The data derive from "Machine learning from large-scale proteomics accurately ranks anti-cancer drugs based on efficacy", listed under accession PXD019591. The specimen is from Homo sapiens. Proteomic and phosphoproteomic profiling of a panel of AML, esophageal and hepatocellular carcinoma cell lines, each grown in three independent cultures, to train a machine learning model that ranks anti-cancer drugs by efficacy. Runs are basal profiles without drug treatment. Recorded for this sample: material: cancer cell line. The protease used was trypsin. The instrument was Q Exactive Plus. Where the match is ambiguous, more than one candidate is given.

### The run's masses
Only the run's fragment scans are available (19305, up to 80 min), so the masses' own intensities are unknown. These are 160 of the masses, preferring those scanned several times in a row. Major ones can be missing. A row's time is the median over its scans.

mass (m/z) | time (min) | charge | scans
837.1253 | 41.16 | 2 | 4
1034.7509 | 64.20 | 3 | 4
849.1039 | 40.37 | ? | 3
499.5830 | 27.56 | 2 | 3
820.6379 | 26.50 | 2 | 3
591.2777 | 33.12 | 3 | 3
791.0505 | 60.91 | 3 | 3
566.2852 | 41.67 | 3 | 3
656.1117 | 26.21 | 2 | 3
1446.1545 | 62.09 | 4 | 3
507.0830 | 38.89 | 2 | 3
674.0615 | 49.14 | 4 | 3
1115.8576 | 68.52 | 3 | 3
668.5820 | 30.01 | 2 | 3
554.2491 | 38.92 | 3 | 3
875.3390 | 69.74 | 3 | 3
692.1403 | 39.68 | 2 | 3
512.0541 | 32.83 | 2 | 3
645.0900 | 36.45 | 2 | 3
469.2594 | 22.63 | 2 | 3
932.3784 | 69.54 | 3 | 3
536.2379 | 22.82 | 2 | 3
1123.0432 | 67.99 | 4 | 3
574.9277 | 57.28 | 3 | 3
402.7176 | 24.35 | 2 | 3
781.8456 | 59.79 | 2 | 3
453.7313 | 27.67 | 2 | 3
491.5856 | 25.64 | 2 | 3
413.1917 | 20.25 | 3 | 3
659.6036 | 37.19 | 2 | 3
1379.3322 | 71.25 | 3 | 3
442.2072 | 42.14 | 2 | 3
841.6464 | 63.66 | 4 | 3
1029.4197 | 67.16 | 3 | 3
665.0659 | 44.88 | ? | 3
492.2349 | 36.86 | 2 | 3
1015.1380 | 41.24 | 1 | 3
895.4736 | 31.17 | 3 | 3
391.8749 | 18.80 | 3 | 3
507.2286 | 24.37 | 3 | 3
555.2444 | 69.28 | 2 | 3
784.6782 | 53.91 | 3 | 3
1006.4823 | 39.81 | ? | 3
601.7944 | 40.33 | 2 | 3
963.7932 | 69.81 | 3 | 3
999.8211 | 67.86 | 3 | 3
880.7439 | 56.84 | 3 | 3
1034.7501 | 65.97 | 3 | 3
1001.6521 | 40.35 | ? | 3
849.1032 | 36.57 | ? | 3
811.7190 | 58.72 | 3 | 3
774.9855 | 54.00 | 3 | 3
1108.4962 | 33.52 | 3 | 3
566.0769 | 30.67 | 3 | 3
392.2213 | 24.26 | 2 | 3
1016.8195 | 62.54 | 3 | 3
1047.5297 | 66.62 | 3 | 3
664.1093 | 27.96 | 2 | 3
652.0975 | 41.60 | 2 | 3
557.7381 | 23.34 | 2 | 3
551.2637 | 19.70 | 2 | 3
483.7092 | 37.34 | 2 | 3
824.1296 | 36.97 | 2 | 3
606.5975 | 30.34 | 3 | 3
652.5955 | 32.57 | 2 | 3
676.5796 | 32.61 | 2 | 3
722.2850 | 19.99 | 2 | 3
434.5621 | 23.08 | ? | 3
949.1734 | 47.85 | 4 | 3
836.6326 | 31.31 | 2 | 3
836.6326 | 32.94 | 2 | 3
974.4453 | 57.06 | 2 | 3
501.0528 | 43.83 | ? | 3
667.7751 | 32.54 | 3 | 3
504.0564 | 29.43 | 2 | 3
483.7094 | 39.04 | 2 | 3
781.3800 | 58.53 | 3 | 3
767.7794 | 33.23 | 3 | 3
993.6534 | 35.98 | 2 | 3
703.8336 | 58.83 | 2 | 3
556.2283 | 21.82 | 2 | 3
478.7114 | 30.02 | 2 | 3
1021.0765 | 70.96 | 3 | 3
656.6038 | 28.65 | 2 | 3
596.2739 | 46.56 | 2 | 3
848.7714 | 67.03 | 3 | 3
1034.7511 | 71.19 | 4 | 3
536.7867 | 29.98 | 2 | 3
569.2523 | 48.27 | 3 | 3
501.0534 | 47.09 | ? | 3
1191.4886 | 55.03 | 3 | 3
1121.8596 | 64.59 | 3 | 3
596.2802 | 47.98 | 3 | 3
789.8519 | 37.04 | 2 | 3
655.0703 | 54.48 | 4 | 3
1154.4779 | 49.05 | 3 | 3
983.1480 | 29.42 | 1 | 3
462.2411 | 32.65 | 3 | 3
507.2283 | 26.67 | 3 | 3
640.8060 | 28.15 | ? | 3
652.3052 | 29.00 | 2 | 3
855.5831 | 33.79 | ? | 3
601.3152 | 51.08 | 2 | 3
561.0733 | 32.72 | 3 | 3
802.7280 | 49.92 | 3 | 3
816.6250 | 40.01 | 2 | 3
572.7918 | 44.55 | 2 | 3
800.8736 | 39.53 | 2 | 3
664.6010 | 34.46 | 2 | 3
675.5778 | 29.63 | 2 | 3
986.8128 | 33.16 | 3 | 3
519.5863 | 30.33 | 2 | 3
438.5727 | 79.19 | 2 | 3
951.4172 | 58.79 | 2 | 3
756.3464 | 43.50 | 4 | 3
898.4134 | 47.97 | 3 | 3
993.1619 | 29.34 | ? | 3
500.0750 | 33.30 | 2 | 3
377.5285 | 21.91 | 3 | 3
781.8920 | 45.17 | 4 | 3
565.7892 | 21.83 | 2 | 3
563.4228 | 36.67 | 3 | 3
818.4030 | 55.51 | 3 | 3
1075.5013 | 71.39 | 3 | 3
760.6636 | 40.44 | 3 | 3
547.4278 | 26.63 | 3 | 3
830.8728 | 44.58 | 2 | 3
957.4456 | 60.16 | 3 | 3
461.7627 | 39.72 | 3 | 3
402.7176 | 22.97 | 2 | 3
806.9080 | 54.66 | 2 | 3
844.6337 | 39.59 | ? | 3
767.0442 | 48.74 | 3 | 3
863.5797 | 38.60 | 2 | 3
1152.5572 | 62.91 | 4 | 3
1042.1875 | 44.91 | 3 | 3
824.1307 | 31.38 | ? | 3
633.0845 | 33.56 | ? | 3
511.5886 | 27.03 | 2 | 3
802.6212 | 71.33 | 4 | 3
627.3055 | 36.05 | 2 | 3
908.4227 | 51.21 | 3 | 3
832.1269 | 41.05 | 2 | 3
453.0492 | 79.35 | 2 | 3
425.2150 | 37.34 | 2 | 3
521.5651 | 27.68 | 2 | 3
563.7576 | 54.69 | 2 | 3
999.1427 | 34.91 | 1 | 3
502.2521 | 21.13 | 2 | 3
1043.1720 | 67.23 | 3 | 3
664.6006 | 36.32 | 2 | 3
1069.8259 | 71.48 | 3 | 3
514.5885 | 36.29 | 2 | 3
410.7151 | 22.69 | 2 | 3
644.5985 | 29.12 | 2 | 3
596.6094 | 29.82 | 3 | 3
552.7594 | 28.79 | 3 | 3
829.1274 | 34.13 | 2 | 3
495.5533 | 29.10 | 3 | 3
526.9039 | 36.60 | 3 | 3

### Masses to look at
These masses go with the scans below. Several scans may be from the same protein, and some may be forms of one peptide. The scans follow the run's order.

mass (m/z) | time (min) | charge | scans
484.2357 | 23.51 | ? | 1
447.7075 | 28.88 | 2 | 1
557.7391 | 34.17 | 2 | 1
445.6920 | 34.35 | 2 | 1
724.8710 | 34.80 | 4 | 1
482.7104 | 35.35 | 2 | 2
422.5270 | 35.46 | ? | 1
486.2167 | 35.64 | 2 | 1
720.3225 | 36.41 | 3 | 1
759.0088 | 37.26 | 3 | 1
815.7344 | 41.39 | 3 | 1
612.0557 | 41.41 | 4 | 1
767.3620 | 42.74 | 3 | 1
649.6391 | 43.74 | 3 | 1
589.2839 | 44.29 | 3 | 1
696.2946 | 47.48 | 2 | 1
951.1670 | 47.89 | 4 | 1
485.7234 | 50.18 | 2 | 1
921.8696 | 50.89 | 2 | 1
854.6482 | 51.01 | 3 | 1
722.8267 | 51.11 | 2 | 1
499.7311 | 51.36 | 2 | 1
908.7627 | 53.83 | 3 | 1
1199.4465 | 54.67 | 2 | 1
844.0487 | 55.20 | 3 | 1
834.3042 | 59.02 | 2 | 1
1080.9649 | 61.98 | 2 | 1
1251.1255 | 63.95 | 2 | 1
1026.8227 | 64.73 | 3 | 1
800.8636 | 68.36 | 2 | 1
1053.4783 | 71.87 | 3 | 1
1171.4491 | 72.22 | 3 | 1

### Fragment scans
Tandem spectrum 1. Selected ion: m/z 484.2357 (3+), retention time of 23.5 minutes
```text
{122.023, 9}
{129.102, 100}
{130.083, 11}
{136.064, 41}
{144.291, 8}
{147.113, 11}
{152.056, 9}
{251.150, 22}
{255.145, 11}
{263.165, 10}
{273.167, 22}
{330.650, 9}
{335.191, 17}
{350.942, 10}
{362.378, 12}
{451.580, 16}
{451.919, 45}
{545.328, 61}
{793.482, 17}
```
Best hit: HLS[Phospho]ESSGKPLSTK [30%]; else HLSES[Phospho]SGKPLSTK [30%]; else HLSESS[Phospho]GKPLSTK [25%]
These differ only in where the modification sits.
Source protein: Mitotic interactor and substrate of PLK1 (MISP, Q8IVT2)
Interpreted peaks for the first candidate:
ion	m/z
y1-18	129.102
y1	147.113
b2	251.150
y5^2	273.167
y3	335.191
p-98^3	451.580
y5	545.328

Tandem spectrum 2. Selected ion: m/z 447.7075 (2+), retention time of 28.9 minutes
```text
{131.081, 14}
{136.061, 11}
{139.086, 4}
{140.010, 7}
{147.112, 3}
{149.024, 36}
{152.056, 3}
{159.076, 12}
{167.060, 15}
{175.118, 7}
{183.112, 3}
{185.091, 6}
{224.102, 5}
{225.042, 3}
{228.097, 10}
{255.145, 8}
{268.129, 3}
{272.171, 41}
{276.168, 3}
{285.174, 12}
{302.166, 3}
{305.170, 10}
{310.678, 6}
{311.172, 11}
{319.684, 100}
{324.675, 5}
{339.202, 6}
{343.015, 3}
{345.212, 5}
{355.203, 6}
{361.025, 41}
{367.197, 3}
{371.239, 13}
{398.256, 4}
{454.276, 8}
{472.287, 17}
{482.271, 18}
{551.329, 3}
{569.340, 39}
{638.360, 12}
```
Best hit: SAS[Phospho]PTVPR [99%]
Source protein: Envoplakin (EVPL, Q92817)
Interpreted peaks:
ion	m/z
a2	131.081
b2	159.076
y1	175.118
b3-98	228.097
y2-17	255.145
y2	272.171
y5-18^2	276.168
y5^2	285.174
y6-98^2	319.684
y7-98^2	355.203
y3	371.239
y4-18	454.276
y4	472.287
y5-18	551.329
y5	569.340
y6-98	638.360

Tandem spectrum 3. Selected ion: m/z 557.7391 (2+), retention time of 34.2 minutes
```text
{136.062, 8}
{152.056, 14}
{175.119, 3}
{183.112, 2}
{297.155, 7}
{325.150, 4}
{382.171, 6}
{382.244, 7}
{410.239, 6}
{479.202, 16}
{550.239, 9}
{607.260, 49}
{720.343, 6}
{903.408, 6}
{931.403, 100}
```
Best hit: LS[Phospho]GGLGAGSC[Carbamidomethyl]R [99%]
Source protein: Keratin, type I cytoskeletal 17 (KRT17, Q04695) (or a close relative), a common contaminant
Interpreted peaks:
ion	m/z
y1	175.119
b2-98	183.112
b4-98	297.155
b5-98	410.239
y4	479.202
y5	550.239
y6	607.260
y7	720.343
y10-98	903.408

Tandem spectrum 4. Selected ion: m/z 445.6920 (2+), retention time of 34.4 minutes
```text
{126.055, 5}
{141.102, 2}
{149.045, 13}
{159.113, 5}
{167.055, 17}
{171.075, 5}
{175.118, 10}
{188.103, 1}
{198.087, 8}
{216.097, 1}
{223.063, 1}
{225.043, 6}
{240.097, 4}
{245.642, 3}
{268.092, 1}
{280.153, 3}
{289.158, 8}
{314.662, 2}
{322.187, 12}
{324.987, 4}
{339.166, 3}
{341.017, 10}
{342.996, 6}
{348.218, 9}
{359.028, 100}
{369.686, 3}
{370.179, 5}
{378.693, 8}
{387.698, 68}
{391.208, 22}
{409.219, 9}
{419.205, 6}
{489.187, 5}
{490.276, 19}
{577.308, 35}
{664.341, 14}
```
Best hit: QSSVS[Phospho]FR [98%]
Source protein: Keratin, type II cytoskeletal 5 (KRT5, P13647) (or a close relative), a common contaminant
Interpreted peaks:
ion	m/z
y1	175.118
a2	188.103
b2-18	198.087
b2	216.097
y4-98^2	245.642
y5-98^2	289.158
y2	322.187
y3-98	391.208
y3	489.187
y4-98	490.276
y5-98	577.308
y6-98	664.341

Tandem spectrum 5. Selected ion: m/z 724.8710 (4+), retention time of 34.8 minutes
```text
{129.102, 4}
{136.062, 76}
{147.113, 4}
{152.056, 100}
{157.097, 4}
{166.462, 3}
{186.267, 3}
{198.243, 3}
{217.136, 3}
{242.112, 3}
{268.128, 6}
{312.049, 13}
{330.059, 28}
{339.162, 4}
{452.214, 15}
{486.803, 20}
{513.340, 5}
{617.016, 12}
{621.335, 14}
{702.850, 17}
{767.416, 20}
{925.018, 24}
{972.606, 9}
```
Best hit: AAPSTAPAEAT[Phospho]PPKPGEAEAPPKHPGVLK [35%]; else AAPS[Phospho]TAPAEATPPKPGEAEAPPKHPGVLK [15%]; else AAPST[Phospho]APAEATPPKPGEAEAPPKHPGVLK [10%]
These differ only in where the modification sits.
Source protein: BAG family molecular chaperone regulator 3 (BAG3, O95817), if the peptide is right
Interpreted peaks for the first candidate:
ion	m/z
y1-18	129.102
y1	147.113
y9^2	486.803
y5	513.340
y18^3	617.016
y18^2	925.018
y9	972.606

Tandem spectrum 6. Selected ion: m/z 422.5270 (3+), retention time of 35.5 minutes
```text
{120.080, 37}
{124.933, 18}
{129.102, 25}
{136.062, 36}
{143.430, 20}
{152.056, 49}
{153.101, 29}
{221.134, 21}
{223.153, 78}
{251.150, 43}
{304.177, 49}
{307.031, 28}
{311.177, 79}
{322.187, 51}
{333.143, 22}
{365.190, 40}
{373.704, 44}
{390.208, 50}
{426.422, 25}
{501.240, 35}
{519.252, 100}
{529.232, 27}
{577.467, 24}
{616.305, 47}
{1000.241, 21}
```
Best hit: HIAFT[Phospho]PESQR [99%]
Source protein: Serine/threonine-protein phosphatase 6 regulatory subunit 3 (PPP6R3, Q5H9R7)
Interpreted peaks:
ion	m/z
immonium F	120.080
a2	223.153
b2	251.150
b3-18	304.177
b3	322.187
y3	390.208
y4-18	501.240
y4	519.252
y5	616.305

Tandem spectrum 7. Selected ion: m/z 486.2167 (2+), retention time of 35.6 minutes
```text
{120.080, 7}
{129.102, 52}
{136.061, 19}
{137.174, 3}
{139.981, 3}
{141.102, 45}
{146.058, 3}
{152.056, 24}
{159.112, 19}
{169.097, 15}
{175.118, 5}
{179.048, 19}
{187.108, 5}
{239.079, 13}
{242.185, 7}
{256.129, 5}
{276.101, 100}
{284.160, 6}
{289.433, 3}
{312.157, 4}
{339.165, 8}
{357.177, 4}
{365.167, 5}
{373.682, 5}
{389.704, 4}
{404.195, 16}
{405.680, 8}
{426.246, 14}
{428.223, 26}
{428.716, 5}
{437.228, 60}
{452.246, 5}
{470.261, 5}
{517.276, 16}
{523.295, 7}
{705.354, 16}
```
Best hit: S[Phospho]VSTLKPC[Carbamidomethyl] [98%]
Source protein: Protein MON2 homolog (MON2, Q7Z3U7)
Interpreted peaks:
ion	m/z
VS-28 internal	159.112
b2-98	169.097
y1	179.048
VS internal	187.108
a2	239.079
LK internal	242.185
b3-98	256.129
y2	276.101
b4-98	357.177
y3	404.195
p-98^2	437.228
b5-98	470.261
y4	517.276
y6	705.354

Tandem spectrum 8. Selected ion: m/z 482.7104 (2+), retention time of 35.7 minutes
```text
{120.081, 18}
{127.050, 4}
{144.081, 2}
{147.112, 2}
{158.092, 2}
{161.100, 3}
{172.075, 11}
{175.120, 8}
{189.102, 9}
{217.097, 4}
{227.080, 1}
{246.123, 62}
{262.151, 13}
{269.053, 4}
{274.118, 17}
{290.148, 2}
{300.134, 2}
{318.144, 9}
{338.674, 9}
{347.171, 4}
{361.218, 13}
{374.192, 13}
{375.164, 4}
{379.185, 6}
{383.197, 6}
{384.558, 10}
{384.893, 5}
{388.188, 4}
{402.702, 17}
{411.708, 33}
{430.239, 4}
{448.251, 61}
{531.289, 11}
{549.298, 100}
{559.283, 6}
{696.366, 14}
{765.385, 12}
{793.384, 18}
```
Best hit: TS[Phospho]FTSVSR [95%]
Source protein: Keratin, type II cytoskeletal 5 (KRT5, P13647) (or a close relative), a common contaminant
Interpreted peaks:
ion	m/z
immonium F	120.081
y1-17	158.092
y1	175.120
y2	262.151
b2	269.053
b3-98	318.144
y3	361.218
y7-98^2	383.197
y4-18	430.239
y4	448.251
y5-18	531.289
y5	549.298
y6	696.366
y7-98	765.385

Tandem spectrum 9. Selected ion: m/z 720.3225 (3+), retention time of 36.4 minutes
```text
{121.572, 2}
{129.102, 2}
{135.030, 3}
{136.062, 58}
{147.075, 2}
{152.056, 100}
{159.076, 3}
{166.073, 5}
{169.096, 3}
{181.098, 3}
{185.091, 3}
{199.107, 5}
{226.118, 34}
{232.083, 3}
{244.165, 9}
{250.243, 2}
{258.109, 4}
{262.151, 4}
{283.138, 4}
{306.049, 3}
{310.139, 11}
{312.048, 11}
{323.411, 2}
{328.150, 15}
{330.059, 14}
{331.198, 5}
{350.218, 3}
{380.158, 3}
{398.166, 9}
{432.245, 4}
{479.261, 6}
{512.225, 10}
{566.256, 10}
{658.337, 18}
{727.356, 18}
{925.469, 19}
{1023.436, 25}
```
Best hit: EGAASPAPETPQPTS[Phospho]PETSPK [85%]
Source protein: Coiled-coil domain-containing protein 9 (CCDC9, Q9Y3X0)
Interpreted peaks:
ion	m/z
y1-18	129.102
a2	159.076
y2	244.165
b3	258.109
PET-18 internal	310.139
PET internal	328.150
y3	331.198
b5-18	398.166
y4	432.245
y9^2	512.225
b7-18	566.256
y6	658.337
y7-98	727.356
y9-98	925.469
y9	1023.436

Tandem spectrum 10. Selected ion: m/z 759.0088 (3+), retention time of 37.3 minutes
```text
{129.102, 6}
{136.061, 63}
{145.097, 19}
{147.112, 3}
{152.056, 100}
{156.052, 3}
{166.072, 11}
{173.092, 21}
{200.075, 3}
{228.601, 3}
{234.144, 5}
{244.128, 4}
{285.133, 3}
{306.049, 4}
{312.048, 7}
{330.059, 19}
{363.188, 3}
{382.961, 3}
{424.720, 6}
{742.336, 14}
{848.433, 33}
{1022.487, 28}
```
Best hit: TAANKS[Phospho]PC[Carbamidomethyl]ETISSPSSTLESK [75%]; else TAANKSPC[Carbamidomethyl]ET[Phospho]ISSPSSTLESK [5%]
These differ only in where the modification sits.
Source protein: Protein TANC1 (TANC1, Q9C0D5)
Interpreted peaks for the first candidate:
ion	m/z
y1-18	129.102
a2	145.097
y1	147.112
b2	173.092
y2	234.144
b3	244.128
y3	363.188
y8^2	424.720
y8	848.433
y10	1022.487

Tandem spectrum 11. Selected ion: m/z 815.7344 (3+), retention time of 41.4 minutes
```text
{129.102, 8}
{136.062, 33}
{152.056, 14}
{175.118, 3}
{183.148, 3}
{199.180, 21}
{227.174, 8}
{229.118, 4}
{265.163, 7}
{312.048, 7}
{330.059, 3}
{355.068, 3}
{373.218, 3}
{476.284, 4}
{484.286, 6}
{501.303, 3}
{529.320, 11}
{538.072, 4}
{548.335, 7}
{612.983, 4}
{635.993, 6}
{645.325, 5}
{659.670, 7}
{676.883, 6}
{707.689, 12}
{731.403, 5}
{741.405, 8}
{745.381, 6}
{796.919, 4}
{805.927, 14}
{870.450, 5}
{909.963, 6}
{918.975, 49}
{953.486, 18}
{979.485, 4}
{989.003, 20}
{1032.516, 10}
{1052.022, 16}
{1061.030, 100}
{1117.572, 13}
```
Best hit: ILGSAS[Phospho]PEEEQEKPILDRPTR [90%]
Source protein: SUZ RNA-binding domain-containing (SZRD1, Q7Z422)
Interpreted peaks:
ion	m/z
y1	175.118
a2	199.180
b2	227.174
LD internal	229.118
y4^2	265.163
y3	373.218
y8^2	484.286
y4	529.320
y9^2	548.335
y11^2	676.883
y12^2	741.405
y13-18^2	796.919
y13^2	805.927
y14^2	870.450
b17-98^2	909.963
y15^2	918.975
y16-98^2	953.486
y17-98^2	989.003
y18-98^2	1032.516
y19-98^2	1061.030
y20-98^2	1117.572

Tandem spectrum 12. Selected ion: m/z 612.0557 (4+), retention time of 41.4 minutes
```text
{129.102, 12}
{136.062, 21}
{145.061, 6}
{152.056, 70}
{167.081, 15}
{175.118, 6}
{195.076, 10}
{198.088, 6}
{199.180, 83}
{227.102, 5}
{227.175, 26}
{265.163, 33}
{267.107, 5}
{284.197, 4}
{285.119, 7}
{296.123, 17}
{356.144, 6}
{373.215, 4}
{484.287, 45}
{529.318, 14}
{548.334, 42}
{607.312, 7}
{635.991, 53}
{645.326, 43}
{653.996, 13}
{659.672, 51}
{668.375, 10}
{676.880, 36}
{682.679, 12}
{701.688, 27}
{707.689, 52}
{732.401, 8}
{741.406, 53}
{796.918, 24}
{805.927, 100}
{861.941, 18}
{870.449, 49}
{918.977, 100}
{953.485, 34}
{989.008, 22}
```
Same neutral mass as scan 11, at another charge and at about the same time. Shared peaks include that scan's y4^2, y8^2, y9^2, y11^2, y12^2, y13^2, y14^2 and y15^2.
Best hit: ILGSAS[Phospho]PEEEQEKPILDRPTR [98%]
Source protein: SUZ RNA-binding domain-containing (SZRD1, Q7Z422)
Interpreted peaks:
ion	m/z
GS internal	145.061
y1	175.118
a2	199.180
PE internal	227.102
b2	227.175
y4^2	265.163
b3	284.197
PEE internal	356.144
y3	373.215
y8^2	484.287
y4	529.318
y9^2	548.334
y11-17^2	668.375
y11^2	676.880
y12-18^2	732.401
y12^2	741.406
y13-18^2	796.918
y13^2	805.927
y14-17^2	861.941
y14^2	870.449
y15^2	918.977
y16-98^2	953.485
y17-98^2	989.008

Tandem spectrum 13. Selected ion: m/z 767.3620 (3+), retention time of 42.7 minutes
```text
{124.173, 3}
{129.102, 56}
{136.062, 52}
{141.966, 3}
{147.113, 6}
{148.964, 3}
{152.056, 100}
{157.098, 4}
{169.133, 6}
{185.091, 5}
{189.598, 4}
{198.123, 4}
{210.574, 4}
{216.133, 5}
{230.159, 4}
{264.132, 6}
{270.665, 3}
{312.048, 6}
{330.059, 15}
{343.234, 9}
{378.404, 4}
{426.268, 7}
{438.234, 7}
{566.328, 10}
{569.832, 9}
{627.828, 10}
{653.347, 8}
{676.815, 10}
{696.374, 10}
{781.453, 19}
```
Best hit: KSPSGPVKS[Phospho]PPLS[Phospho]PVGTT[Phospho]PVK [70%]; else KSPSGPVKS[Phospho]PPLSPVGT[Phospho]T[Phospho]PVK [5%]; else KSPSGPVKS[Phospho]PPLS[Phospho]PVGT[Phospho]TPVK [5%]
These differ only in where the modification sits.
Source protein: Ashwin (C2orf49, Q9BVC5), if the peptide is right
Interpreted peaks for the first candidate:
ion	m/z
y1-18	129.102
y1	147.113
b3^2	157.098
b2-18	198.123
b2	216.133
y3	343.234
y4-98	426.268
y12-98^2	627.828
y12^2	676.815
b8	781.453

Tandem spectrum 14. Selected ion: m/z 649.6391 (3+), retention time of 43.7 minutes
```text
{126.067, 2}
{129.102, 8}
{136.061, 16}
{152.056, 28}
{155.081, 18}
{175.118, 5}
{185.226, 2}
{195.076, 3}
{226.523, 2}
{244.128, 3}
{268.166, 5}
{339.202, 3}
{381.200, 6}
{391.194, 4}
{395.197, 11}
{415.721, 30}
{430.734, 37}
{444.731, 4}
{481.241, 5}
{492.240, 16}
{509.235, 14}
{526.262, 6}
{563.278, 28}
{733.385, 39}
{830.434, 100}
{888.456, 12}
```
Best hit: KDPANPS[Phospho]PVMPGIATSER [99%]
Source protein: Ubiquitin carboxyl-terminal hydrolase 54 (USP54, Q70EL1)
Interpreted peaks:
ion	m/z
PG internal	155.081
y1	175.118
b2	244.128
PGI internal	268.166
PGIA internal	339.202
y3	391.194
y8^2	415.721
b9-98^2	444.731
y9^2	481.241
y4	492.240
b5-17	509.235
b5	526.262
y5	563.278
y7	733.385
y8	830.434
b9-98	888.456

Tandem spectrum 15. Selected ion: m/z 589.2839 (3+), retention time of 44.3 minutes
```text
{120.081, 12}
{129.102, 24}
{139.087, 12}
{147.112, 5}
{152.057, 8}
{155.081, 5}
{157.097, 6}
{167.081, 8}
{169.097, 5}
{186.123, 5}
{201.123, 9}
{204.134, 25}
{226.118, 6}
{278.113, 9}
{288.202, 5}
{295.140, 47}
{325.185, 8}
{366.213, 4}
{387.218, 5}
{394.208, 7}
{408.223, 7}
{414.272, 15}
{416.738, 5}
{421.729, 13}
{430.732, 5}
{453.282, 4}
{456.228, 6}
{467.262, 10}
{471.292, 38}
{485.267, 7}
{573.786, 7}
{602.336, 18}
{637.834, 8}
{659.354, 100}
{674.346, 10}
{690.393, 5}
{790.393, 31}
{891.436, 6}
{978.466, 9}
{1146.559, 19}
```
Best hit: S[Phospho]PQVKPASTMGMGPLGK [99%]
Source protein: Treacle protein (TCOF1, Q13428)
Interpreted peaks:
ion	m/z
y1-18	129.102
y1	147.112
GP internal	155.081
b2-98	167.081
PA internal	169.097
y2-18	186.123
y2	204.134
PQ internal	226.118
b3-98	295.140
PQV internal	325.185
b4-98	394.208
y4	414.272
PQVK internal	453.282
y5	471.292
y12^2	573.786
y6	602.336
y13^2	637.834
y7	659.354
b7-98	690.393
y8	790.393
y9	891.436
y10	978.466
y12	1146.559

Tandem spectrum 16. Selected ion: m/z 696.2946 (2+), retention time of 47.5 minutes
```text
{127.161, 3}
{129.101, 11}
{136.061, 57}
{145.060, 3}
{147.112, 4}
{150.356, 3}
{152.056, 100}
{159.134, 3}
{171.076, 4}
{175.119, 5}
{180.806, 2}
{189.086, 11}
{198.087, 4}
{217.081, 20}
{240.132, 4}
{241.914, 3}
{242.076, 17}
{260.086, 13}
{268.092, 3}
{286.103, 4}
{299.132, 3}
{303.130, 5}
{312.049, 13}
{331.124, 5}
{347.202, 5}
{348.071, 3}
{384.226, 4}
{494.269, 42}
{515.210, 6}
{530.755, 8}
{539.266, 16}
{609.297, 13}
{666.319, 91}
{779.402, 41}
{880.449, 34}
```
Best hit: TDS[Phospho]QTIGDFATR [99%]
Source protein: Isoform 2 of GRB2-associated-binding protein 1 (GAB1, Q13480-2)
Interpreted peaks:
ion	m/z
y1	175.119
a2	189.086
b2	217.081
b3-98	286.103
y3	347.202
y4	494.269
b5-98	515.210
y10-98^2	539.266
y5	609.297
y6	666.319
y7	779.402
y8	880.449

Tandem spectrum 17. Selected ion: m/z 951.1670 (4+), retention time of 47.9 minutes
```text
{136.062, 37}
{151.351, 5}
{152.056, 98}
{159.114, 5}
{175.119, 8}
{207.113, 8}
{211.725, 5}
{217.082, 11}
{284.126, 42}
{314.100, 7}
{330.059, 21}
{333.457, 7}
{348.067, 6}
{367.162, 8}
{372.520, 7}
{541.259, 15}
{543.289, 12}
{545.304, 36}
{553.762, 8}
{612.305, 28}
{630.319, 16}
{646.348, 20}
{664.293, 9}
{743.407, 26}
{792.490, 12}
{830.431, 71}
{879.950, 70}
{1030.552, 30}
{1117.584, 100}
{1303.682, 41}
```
Best hit: SPVQEASSATDTDTNS[Phospho]QEDPADTASVSSLSLSTGHTK [20%]; else SPVQEASS[Phospho]ATDTDTNSQEDPADTASVSSLSLSTGHTK [20%]; else SPVQEASSATDTDT[Phospho]NSQEDPADTASVSSLSLSTGHTK [10%]; else SPVQEASSAT[Phospho]DTDTNSQEDPADTASVSSLSLSTGHTK [10%]
These differ only in where the modification sits.
Source protein: Protein FAM91A1 (FAM91A1, Q658Y4), if the peptide is right
Interpreted peaks for the first candidate:
ion	m/z
TD internal	217.082
DPA internal	284.126
b5	541.259
y5	543.289
b6	612.305
y6	630.319
y7	743.407
y8	830.431
y18^2	879.950
y10	1030.552
y11	1117.584
y13	1303.682

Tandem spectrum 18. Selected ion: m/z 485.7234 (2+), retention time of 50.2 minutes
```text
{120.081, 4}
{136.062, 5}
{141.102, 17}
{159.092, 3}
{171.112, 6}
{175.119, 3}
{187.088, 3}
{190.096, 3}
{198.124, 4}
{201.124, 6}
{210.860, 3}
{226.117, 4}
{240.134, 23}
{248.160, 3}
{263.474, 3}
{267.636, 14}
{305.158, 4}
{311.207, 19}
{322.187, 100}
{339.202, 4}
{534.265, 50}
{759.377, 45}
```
Best hit: LGS[Phospho]VPDFR [99%]
Source protein: Liprin-alpha-1 (PPFIA1, Q13136)
Interpreted peaks:
ion	m/z
immonium F	120.081
b2	171.112
y1	175.119
b3-98	240.134
y4^2	267.636
y2-17	305.158
y2	322.187
b4-98	339.202
y4	534.265
y7-98	759.377

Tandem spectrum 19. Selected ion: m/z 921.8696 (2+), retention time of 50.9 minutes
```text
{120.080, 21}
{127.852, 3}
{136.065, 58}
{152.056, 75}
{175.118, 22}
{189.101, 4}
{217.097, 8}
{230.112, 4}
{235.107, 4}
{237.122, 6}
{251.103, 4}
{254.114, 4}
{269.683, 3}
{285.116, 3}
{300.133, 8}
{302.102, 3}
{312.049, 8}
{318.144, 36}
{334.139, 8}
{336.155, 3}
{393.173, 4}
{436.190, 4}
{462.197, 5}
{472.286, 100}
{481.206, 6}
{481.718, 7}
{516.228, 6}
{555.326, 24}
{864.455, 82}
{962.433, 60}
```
Best hit: FSTYSQS[Phospho]PPDT[Phospho]PSLR [75%]; else FSTYS[Phospho]QSPPDT[Phospho]PSLR [25%]
These differ only in where the modification sits.
Source protein: Rho family-interacting cell polarization regulator 1 (RIPOR1, Q6ZS17)
Interpreted peaks for the first candidate:
ion	m/z
immonium F	120.080
y1	175.118
b2-18	217.097
b2	235.107
YS internal	251.103
b3-18	318.144
b3	336.155
y4	472.286
b4-18	481.206
y8^2	481.718
y9-98^2	516.228
y5-98	555.326
y8-98	864.455
y8	962.433

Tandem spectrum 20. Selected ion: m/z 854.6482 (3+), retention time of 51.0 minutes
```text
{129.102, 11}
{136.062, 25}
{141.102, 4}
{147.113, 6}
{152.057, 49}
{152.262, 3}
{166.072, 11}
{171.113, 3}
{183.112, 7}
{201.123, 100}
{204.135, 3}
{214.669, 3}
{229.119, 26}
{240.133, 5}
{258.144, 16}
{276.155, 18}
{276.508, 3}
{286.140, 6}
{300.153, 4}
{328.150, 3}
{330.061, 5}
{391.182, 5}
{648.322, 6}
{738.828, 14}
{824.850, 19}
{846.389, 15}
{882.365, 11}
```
Best hit: DLGS[Phospho]TEDGDGTDDFLT[Phospho]DKEDEK [30%]; else DLGST[Phospho]EDGDGTDDFLT[Phospho]DKEDEK [25%]; else DLGSTEDGDGT[Phospho]DDFLT[Phospho]DKEDEK [20%]; else DLGS[Phospho]TEDGDGT[Phospho]DDFLTDKEDEK [5%]
These differ only in where the modification sits.
Source protein: Surfeit locus protein 2 (SURF2, Q15527), if the peptide is right
Interpreted peaks for the first candidate:
ion	m/z
y1-18	129.102
y1	147.113
LG internal	171.113
a2	201.123
b2	229.119
a3	258.144
y2	276.155
b3	286.140
y3	391.182
y5	648.322
y7-98	846.389

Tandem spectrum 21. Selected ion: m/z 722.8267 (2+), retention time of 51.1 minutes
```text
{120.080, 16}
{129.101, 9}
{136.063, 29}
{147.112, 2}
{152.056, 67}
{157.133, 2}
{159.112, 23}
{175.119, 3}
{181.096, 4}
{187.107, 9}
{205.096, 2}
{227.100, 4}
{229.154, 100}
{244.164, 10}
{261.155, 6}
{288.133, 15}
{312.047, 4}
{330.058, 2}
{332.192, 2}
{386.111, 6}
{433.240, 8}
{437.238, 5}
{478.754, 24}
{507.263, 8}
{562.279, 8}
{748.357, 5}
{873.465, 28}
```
Best hit: DERLSFPS[Phospho]TANK [85%]
Source protein: Gamma-aminobutyric acid receptor subunit rho-3 (GABRR3, A8MPY1)
Interpreted peaks:
ion	m/z
immonium F	120.080
y1-18	129.101
y1	147.112
y2	261.155
y3	332.192
y4	433.240
b6	748.357

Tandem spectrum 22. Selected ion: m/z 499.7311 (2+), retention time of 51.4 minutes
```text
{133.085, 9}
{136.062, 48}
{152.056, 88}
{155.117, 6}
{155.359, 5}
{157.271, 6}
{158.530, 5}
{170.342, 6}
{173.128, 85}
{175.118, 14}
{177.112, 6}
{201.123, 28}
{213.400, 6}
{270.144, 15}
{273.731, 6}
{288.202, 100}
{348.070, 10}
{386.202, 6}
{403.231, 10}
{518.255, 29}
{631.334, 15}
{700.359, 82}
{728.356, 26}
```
Best hit: SLS[Phospho]LDDIR [99%]
Source protein: FERM domain-containing protein 6 (FRMD6, Q96NE9)
Interpreted peaks:
ion	m/z
a2	173.128
y1	175.118
b2	201.123
b3-98	270.144
y2	288.202
y3-17	386.202
y3	403.231
y4	518.255
y5	631.334
y6-98	700.359

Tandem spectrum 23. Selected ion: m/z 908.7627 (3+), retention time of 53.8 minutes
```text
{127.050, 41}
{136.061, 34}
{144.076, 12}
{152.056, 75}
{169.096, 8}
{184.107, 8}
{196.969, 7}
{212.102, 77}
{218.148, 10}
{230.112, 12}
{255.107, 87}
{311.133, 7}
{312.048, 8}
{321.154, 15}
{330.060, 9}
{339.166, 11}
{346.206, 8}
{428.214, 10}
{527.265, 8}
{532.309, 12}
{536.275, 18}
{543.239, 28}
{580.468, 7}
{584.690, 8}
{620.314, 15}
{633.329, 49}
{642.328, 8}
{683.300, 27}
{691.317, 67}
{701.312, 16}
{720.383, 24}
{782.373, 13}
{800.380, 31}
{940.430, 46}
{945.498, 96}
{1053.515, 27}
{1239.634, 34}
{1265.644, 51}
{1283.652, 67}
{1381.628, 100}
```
Best hit: S[Phospho]PREYYVQQEVIVLFC[Carbamidomethyl]ETVER [55%]
Source protein: Lateral signaling target protein 2 homolog (ZFYVE28, Q9HCC9), if the peptide is right
Interpreted peaks:
ion	m/z
y8^2	527.265
b8-18^2	543.239
y5	633.329
y7	940.430
y8	1053.515

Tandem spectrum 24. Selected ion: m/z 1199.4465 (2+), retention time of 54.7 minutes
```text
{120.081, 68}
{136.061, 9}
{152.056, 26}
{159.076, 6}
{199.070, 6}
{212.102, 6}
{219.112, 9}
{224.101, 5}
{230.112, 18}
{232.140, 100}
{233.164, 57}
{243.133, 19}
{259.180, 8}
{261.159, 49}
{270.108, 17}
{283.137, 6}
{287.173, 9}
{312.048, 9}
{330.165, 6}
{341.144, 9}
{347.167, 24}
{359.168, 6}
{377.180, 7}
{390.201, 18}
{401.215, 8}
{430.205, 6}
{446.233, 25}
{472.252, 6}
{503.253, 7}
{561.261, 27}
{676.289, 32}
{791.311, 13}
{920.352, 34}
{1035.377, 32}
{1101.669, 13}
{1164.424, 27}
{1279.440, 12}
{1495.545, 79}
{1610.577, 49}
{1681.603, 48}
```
Best hit: FLESAAADFS[Phospho]DEDEDDDVDGR [99%]
Source protein: Striatin (STRN, O43815)
Interpreted peaks:
ion	m/z
immonium F	120.081
SA internal	159.076
SAA-18 internal	212.102
SAA internal	230.112
y2	232.140
a2	233.164
LE internal	243.133
b2	261.159
LES internal	330.165
y3	347.167
b3	390.201
y4	446.233
y5	561.261
y6	676.289
y7	791.311
y8	920.352
y9	1035.377
y10	1164.424
y11	1279.440
y13-98	1495.545
y14-98	1610.577
y15-98	1681.603

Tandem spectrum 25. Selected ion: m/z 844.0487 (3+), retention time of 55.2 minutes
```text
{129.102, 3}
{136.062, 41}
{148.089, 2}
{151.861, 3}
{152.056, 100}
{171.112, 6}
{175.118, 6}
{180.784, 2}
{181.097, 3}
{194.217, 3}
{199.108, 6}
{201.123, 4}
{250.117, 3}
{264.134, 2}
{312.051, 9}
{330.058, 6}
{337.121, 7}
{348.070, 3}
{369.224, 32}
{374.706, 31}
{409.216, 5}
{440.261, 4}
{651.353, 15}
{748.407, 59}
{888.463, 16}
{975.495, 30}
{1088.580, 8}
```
Best hit: TPPDTTFPEPTC[Carbamidomethyl]LSAS[Phospho]PPNAPPR [90%]
Source protein: Rho GTPase-activating protein 10 (ARHGAP10, A1A4S6)
Interpreted peaks:
ion	m/z
a2	171.112
y1	175.118
b2-18	181.097
b2	199.108
LS internal	201.123
y3	369.224
y7^2	374.706
y8-98^2	409.216
y4	440.261
y6	651.353
y7	748.407
y9-98	888.463
y10-98	975.495
y11-98	1088.580

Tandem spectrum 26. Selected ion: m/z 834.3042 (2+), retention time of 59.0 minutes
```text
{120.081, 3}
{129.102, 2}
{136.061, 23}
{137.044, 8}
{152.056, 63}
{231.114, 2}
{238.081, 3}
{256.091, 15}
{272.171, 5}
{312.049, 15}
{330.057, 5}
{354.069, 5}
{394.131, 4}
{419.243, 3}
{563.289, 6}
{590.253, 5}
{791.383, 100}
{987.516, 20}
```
Best hit: S[Phospho]GEC[Carbamidomethyl]S[Phospho]PVPMGSFPR [90%]
Source protein: Adenomatous polyposis coli protein (APC, P25054)
Interpreted peaks:
ion	m/z
immonium F	120.081
b3-98	256.091
y2	272.171
b3	354.069
y3	419.243
y5	563.289
y7	791.383
y9	987.516

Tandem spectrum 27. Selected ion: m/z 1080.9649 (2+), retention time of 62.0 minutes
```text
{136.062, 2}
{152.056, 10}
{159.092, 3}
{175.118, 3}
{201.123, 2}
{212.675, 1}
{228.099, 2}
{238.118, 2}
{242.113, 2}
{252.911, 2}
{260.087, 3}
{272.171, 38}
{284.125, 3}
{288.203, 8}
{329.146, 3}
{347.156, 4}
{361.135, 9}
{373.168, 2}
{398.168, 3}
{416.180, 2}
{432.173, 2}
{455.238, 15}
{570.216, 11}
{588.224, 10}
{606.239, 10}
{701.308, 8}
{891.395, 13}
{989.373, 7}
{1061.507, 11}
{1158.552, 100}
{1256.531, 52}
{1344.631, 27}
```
Best hit: SSATSGDIWPGLSAYDNS[Phospho]PR [90%]
Source protein: Bcl-2-associated transcription factor 1 (BCLAF1, Q9NYF8)
Interpreted peaks:
ion	m/z
immonium W	159.092
y1	175.118
LS internal	201.123
b3-18	228.099
SGD internal	260.087
y2	272.171
b4-18	329.146
b4	347.156
TSGD internal	361.135
b5-18	416.180
y4-98	455.238
b7-18	588.224
b7	606.239
b8-18	701.308
y8-98	891.395
y8	989.373
y10-98	1061.507
y11-98	1158.552
y11	1256.531
y12-98	1344.631

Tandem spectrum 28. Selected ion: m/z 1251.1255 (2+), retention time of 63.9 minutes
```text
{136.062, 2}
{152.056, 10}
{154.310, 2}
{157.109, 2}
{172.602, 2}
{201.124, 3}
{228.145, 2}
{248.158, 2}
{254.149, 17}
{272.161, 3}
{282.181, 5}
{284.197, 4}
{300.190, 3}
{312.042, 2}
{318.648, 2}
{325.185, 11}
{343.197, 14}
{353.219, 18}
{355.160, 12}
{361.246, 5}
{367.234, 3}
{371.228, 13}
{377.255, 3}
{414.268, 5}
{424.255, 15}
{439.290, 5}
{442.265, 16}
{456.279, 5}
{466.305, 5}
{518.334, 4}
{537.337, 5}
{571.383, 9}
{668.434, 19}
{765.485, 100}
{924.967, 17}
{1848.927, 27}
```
Best hit: ASLVALPEQTASEEET[Phospho]PPPLLTK [55%]; else ASLVALPEQTAS[Phospho]EEETPPPLLTK [20%]; else ASLVALPEQT[Phospho]ASEEETPPPLLTK [10%]
These differ only in where the modification sits.
Source protein: Apoptotic chromatin condensation inducer in the nucleus (ACIN1, Q9UKV3)
Interpreted peaks for the first candidate:
ion	m/z
SL internal	201.124
y2	248.158
b3-18	254.149
b3	272.161
ALP internal	282.181
LVA internal	284.197
SLV internal	300.190
b4-18	353.219
PEQ internal	355.160
y3	361.246
b4	371.228
a5	414.268
b5-18	424.255
b5	442.265
PPPLL internal	518.334
b6-18	537.337
y5	571.383
y6	668.434
y7	765.485
y17-98^2	924.967
y17-98	1848.927

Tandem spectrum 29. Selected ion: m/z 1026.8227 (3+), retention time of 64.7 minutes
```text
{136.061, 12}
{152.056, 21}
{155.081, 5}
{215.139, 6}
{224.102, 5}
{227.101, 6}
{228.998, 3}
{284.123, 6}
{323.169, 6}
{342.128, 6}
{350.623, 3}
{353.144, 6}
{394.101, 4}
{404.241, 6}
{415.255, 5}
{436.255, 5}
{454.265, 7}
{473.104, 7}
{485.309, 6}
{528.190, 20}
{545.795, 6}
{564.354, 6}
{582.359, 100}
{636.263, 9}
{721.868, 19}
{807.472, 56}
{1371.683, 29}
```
Best hit: LSLTSDPEEGDPLALGPES[Phospho]PGEPQPPQLK [60%]
Source protein: FK506-binding protein 15 (FKBP15, Q5T1M5), if the peptide is right
Interpreted peaks:
ion	m/z
GP internal	155.081
LT internal	215.139
PE internal	227.101
GPE internal	284.123
PQP internal	323.169
DPE internal	342.128
PES[Phospho] internal	394.101
y7^2	404.241
b4	415.255
PPQL internal	436.255
y4	485.309
PEEGD internal	528.190
y10^2	545.795
y5	582.359
y14-98^2	721.868
y7	807.472

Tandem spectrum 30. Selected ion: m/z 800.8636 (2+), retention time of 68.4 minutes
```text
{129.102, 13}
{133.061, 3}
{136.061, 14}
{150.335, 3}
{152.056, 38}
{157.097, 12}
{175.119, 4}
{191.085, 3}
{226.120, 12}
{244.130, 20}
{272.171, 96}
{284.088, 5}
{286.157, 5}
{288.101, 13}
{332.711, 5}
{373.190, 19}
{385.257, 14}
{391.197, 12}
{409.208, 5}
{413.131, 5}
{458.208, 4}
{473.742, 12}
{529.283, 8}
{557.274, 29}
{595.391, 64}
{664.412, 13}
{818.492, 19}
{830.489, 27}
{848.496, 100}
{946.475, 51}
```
Best hit: GVSMS[Phospho]LPSS[Phospho]PLLPR [85%]; else GVS[Phospho]MSLPSS[Phospho]PLLPR [10%]
These differ only in where the modification sits.
Source protein: Protein TANC1 (TANC1, Q9C0D5)
Interpreted peaks for the first candidate:
ion	m/z
a2	129.102
b2	157.097
y1	175.119
b3-18	226.120
b3	244.130
y2	272.171
y3	385.257
y8^2	473.742
b6-98	557.274
y5	595.391
y6-98	664.412
y8-98	848.496
y8	946.475

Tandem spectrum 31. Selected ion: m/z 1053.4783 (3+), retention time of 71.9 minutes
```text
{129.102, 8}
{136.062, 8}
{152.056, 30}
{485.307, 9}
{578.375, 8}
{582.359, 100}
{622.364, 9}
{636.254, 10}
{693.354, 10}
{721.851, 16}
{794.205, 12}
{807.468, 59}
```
Best hit: LSLTS[Phospho]DPEEGDPLALGPES[Phospho]PGEPQPPQLK [25%]; else LS[Phospho]LTSDPEEGDPLALGPES[Phospho]PGEPQPPQLK [20%]; else LSLT[Phospho]SDPEEGDPLALGPES[Phospho]PGEPQPPQLK [10%]
These differ only in where the modification sits.
Source protein: FK506-binding protein 15 (FKBP15, Q5T1M5), if the peptide is right
Interpreted peaks for the first candidate:
ion	m/z
y1-18	129.102
y4	485.307
y5	582.359
y13-98^2	693.354
y7	807.468

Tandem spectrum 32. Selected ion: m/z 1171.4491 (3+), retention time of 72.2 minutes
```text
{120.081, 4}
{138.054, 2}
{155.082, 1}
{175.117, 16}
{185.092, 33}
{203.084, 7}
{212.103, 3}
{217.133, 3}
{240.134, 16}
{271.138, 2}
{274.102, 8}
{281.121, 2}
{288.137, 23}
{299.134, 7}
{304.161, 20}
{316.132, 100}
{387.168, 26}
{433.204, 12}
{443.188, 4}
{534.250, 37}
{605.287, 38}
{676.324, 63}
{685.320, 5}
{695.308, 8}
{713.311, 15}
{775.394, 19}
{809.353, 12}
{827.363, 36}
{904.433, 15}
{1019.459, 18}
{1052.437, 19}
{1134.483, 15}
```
Best hit: [Acetyl]-AAMAPGGS[Phospho]GSGGGVNPFLSDS[Phospho]DEDDDEVAATEER [25%]; else [Acetyl]-AAMAPGGS[Phospho]GSGGGVNPFLS[Phospho]DSDEDDDEVAATEER [20%]; else [Acetyl]-AAMAPGGSGS[Phospho]GGGVNPFLSDS[Phospho]DEDDDEVAATEER [15%]; else [Acetyl]-AAMAPGGSGS[Phospho]GGGVNPFLS[Phospho]DSDEDDDEVAATEER [15%]
These differ only in where the modification sits.
Source protein: RAB11-binding protein RELCH (RELCH, Q9P260), if the peptide is right
Interpreted peaks for the first candidate:
ion	m/z
immonium F	120.081
PG internal	155.082
y1	175.117
b2	185.092
AM internal	203.084
NP internal	212.103
GVN internal	271.138
a3	288.137
y2	304.161
b3	316.132
b4	387.168
y3	433.204
y4	534.250
y5	605.287
y6	676.324
y7	775.394
y8	904.433
y9	1019.459
y10	1134.483

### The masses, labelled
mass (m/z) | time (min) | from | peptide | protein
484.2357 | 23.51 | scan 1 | HLS[Phospho]ESSGKPLSTK (site uncertain) | MISP
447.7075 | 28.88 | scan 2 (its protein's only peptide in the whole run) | SAS[Phospho]PTVPR | EVPL (rests on one peptide)
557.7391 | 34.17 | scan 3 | LS[Phospho]GGLGAGSC[Carbamidomethyl]R | KRT17 (or a close relative), a contaminant
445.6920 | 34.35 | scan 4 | QSSVS[Phospho]FR | KRT5 (or a close relative), a contaminant
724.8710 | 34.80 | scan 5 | AAPSTAPAEAT[Phospho]PPKPGEAEAPPKHPGVLK (only a guess) | BAG3, if the peptide is right
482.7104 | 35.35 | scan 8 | TS[Phospho]FTSVSR | KRT5 (or a close relative), a contaminant
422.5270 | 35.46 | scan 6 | HIAFT[Phospho]PESQR | PPP6R3
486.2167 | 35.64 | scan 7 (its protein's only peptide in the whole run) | S[Phospho]VSTLKPC[Carbamidomethyl] | MON2 (rests on one peptide)
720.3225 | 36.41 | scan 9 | EGAASPAPETPQPTS[Phospho]PETSPK | CCDC9
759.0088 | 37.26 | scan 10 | TAANKS[Phospho]PC[Carbamidomethyl]ETISSPSSTLESK (site uncertain) | TANC1
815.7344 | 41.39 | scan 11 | ILGSAS[Phospho]PEEEQEKPILDRPTR | SZRD1
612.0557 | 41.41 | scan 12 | ILGSAS[Phospho]PEEEQEKPILDRPTR | SZRD1
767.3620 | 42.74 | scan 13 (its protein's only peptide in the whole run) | KSPSGPVKS[Phospho]PPLS[Phospho]PVGTT[Phospho]PVK (uncertain) | C2orf49, if the peptide is right (rests on one peptide)
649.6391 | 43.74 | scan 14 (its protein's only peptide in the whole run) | KDPANPS[Phospho]PVMPGIATSER | USP54 (rests on one peptide)
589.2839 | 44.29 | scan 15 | S[Phospho]PQVKPASTMGMGPLGK | TCOF1
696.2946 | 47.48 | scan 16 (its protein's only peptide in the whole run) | TDS[Phospho]QTIGDFATR | GAB1 (rests on one peptide)
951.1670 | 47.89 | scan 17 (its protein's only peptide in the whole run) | SPVQEASSATDTDTNS[Phospho]QEDPADTASVSSLSLSTGHTK (only a guess) | FAM91A1, if the peptide is right (rests on one peptide)
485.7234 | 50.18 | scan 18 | LGS[Phospho]VPDFR | PPFIA1
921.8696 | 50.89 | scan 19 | FSTYSQS[Phospho]PPDT[Phospho]PSLR (site uncertain) | RIPOR1
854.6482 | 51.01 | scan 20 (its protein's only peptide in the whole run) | DLGS[Phospho]TEDGDGTDDFLT[Phospho]DKEDEK (only a guess) | SURF2, if the peptide is right (rests on one peptide)
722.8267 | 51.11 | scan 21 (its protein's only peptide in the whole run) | DERLSFPS[Phospho]TANK | GABRR3 (rests on one peptide)
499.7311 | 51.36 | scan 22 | SLS[Phospho]LDDIR | FRMD6
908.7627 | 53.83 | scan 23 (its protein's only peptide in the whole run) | S[Phospho]PREYYVQQEVIVLFC[Carbamidomethyl]ETVER (uncertain) | ZFYVE28, if the peptide is right (rests on one peptide)
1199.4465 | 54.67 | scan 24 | FLESAAADFS[Phospho]DEDEDDDVDGR | STRN
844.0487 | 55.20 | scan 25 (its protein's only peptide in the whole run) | TPPDTTFPEPTC[Carbamidomethyl]LSAS[Phospho]PPNAPPR | ARHGAP10 (rests on one peptide)
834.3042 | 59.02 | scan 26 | S[Phospho]GEC[Carbamidomethyl]S[Phospho]PVPMGSFPR | APC
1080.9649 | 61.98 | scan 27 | SSATSGDIWPGLSAYDNS[Phospho]PR | BCLAF1
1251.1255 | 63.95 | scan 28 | ASLVALPEQTASEEET[Phospho]PPPLLTK (site uncertain) | ACIN1
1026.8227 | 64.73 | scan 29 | LSLTSDPEEGDPLALGPES[Phospho]PGEPQPPQLK (uncertain) | FKBP15, if the peptide is right
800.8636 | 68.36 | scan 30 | GVSMS[Phospho]LPSS[Phospho]PLLPR (site uncertain) | TANC1
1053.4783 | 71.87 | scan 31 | LSLTS[Phospho]DPEEGDPLALGPES[Phospho]PGEPQPPQLK (only a guess) | FKBP15, if the peptide is right
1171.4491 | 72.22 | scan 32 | [Acetyl]-AAMAPGGS[Phospho]GSGGGVNPFLSDS[Phospho]DEDDDEVAATEER (only a guess) | RELCH, if the peptide is right

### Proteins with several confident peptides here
- Scans 4 and 8: 2 peptides of Keratin, type II cytoskeletal 5 (KRT5, P13647), a common contaminant. These scans cover residues 4-10 and 30-37 of its 590 residues.
- Scans 10 and 30: 2 peptides of Protein TANC1 (TANC1, Q9C0D5). These scans cover residues 59-72 and 202-222 of its 1861 residues.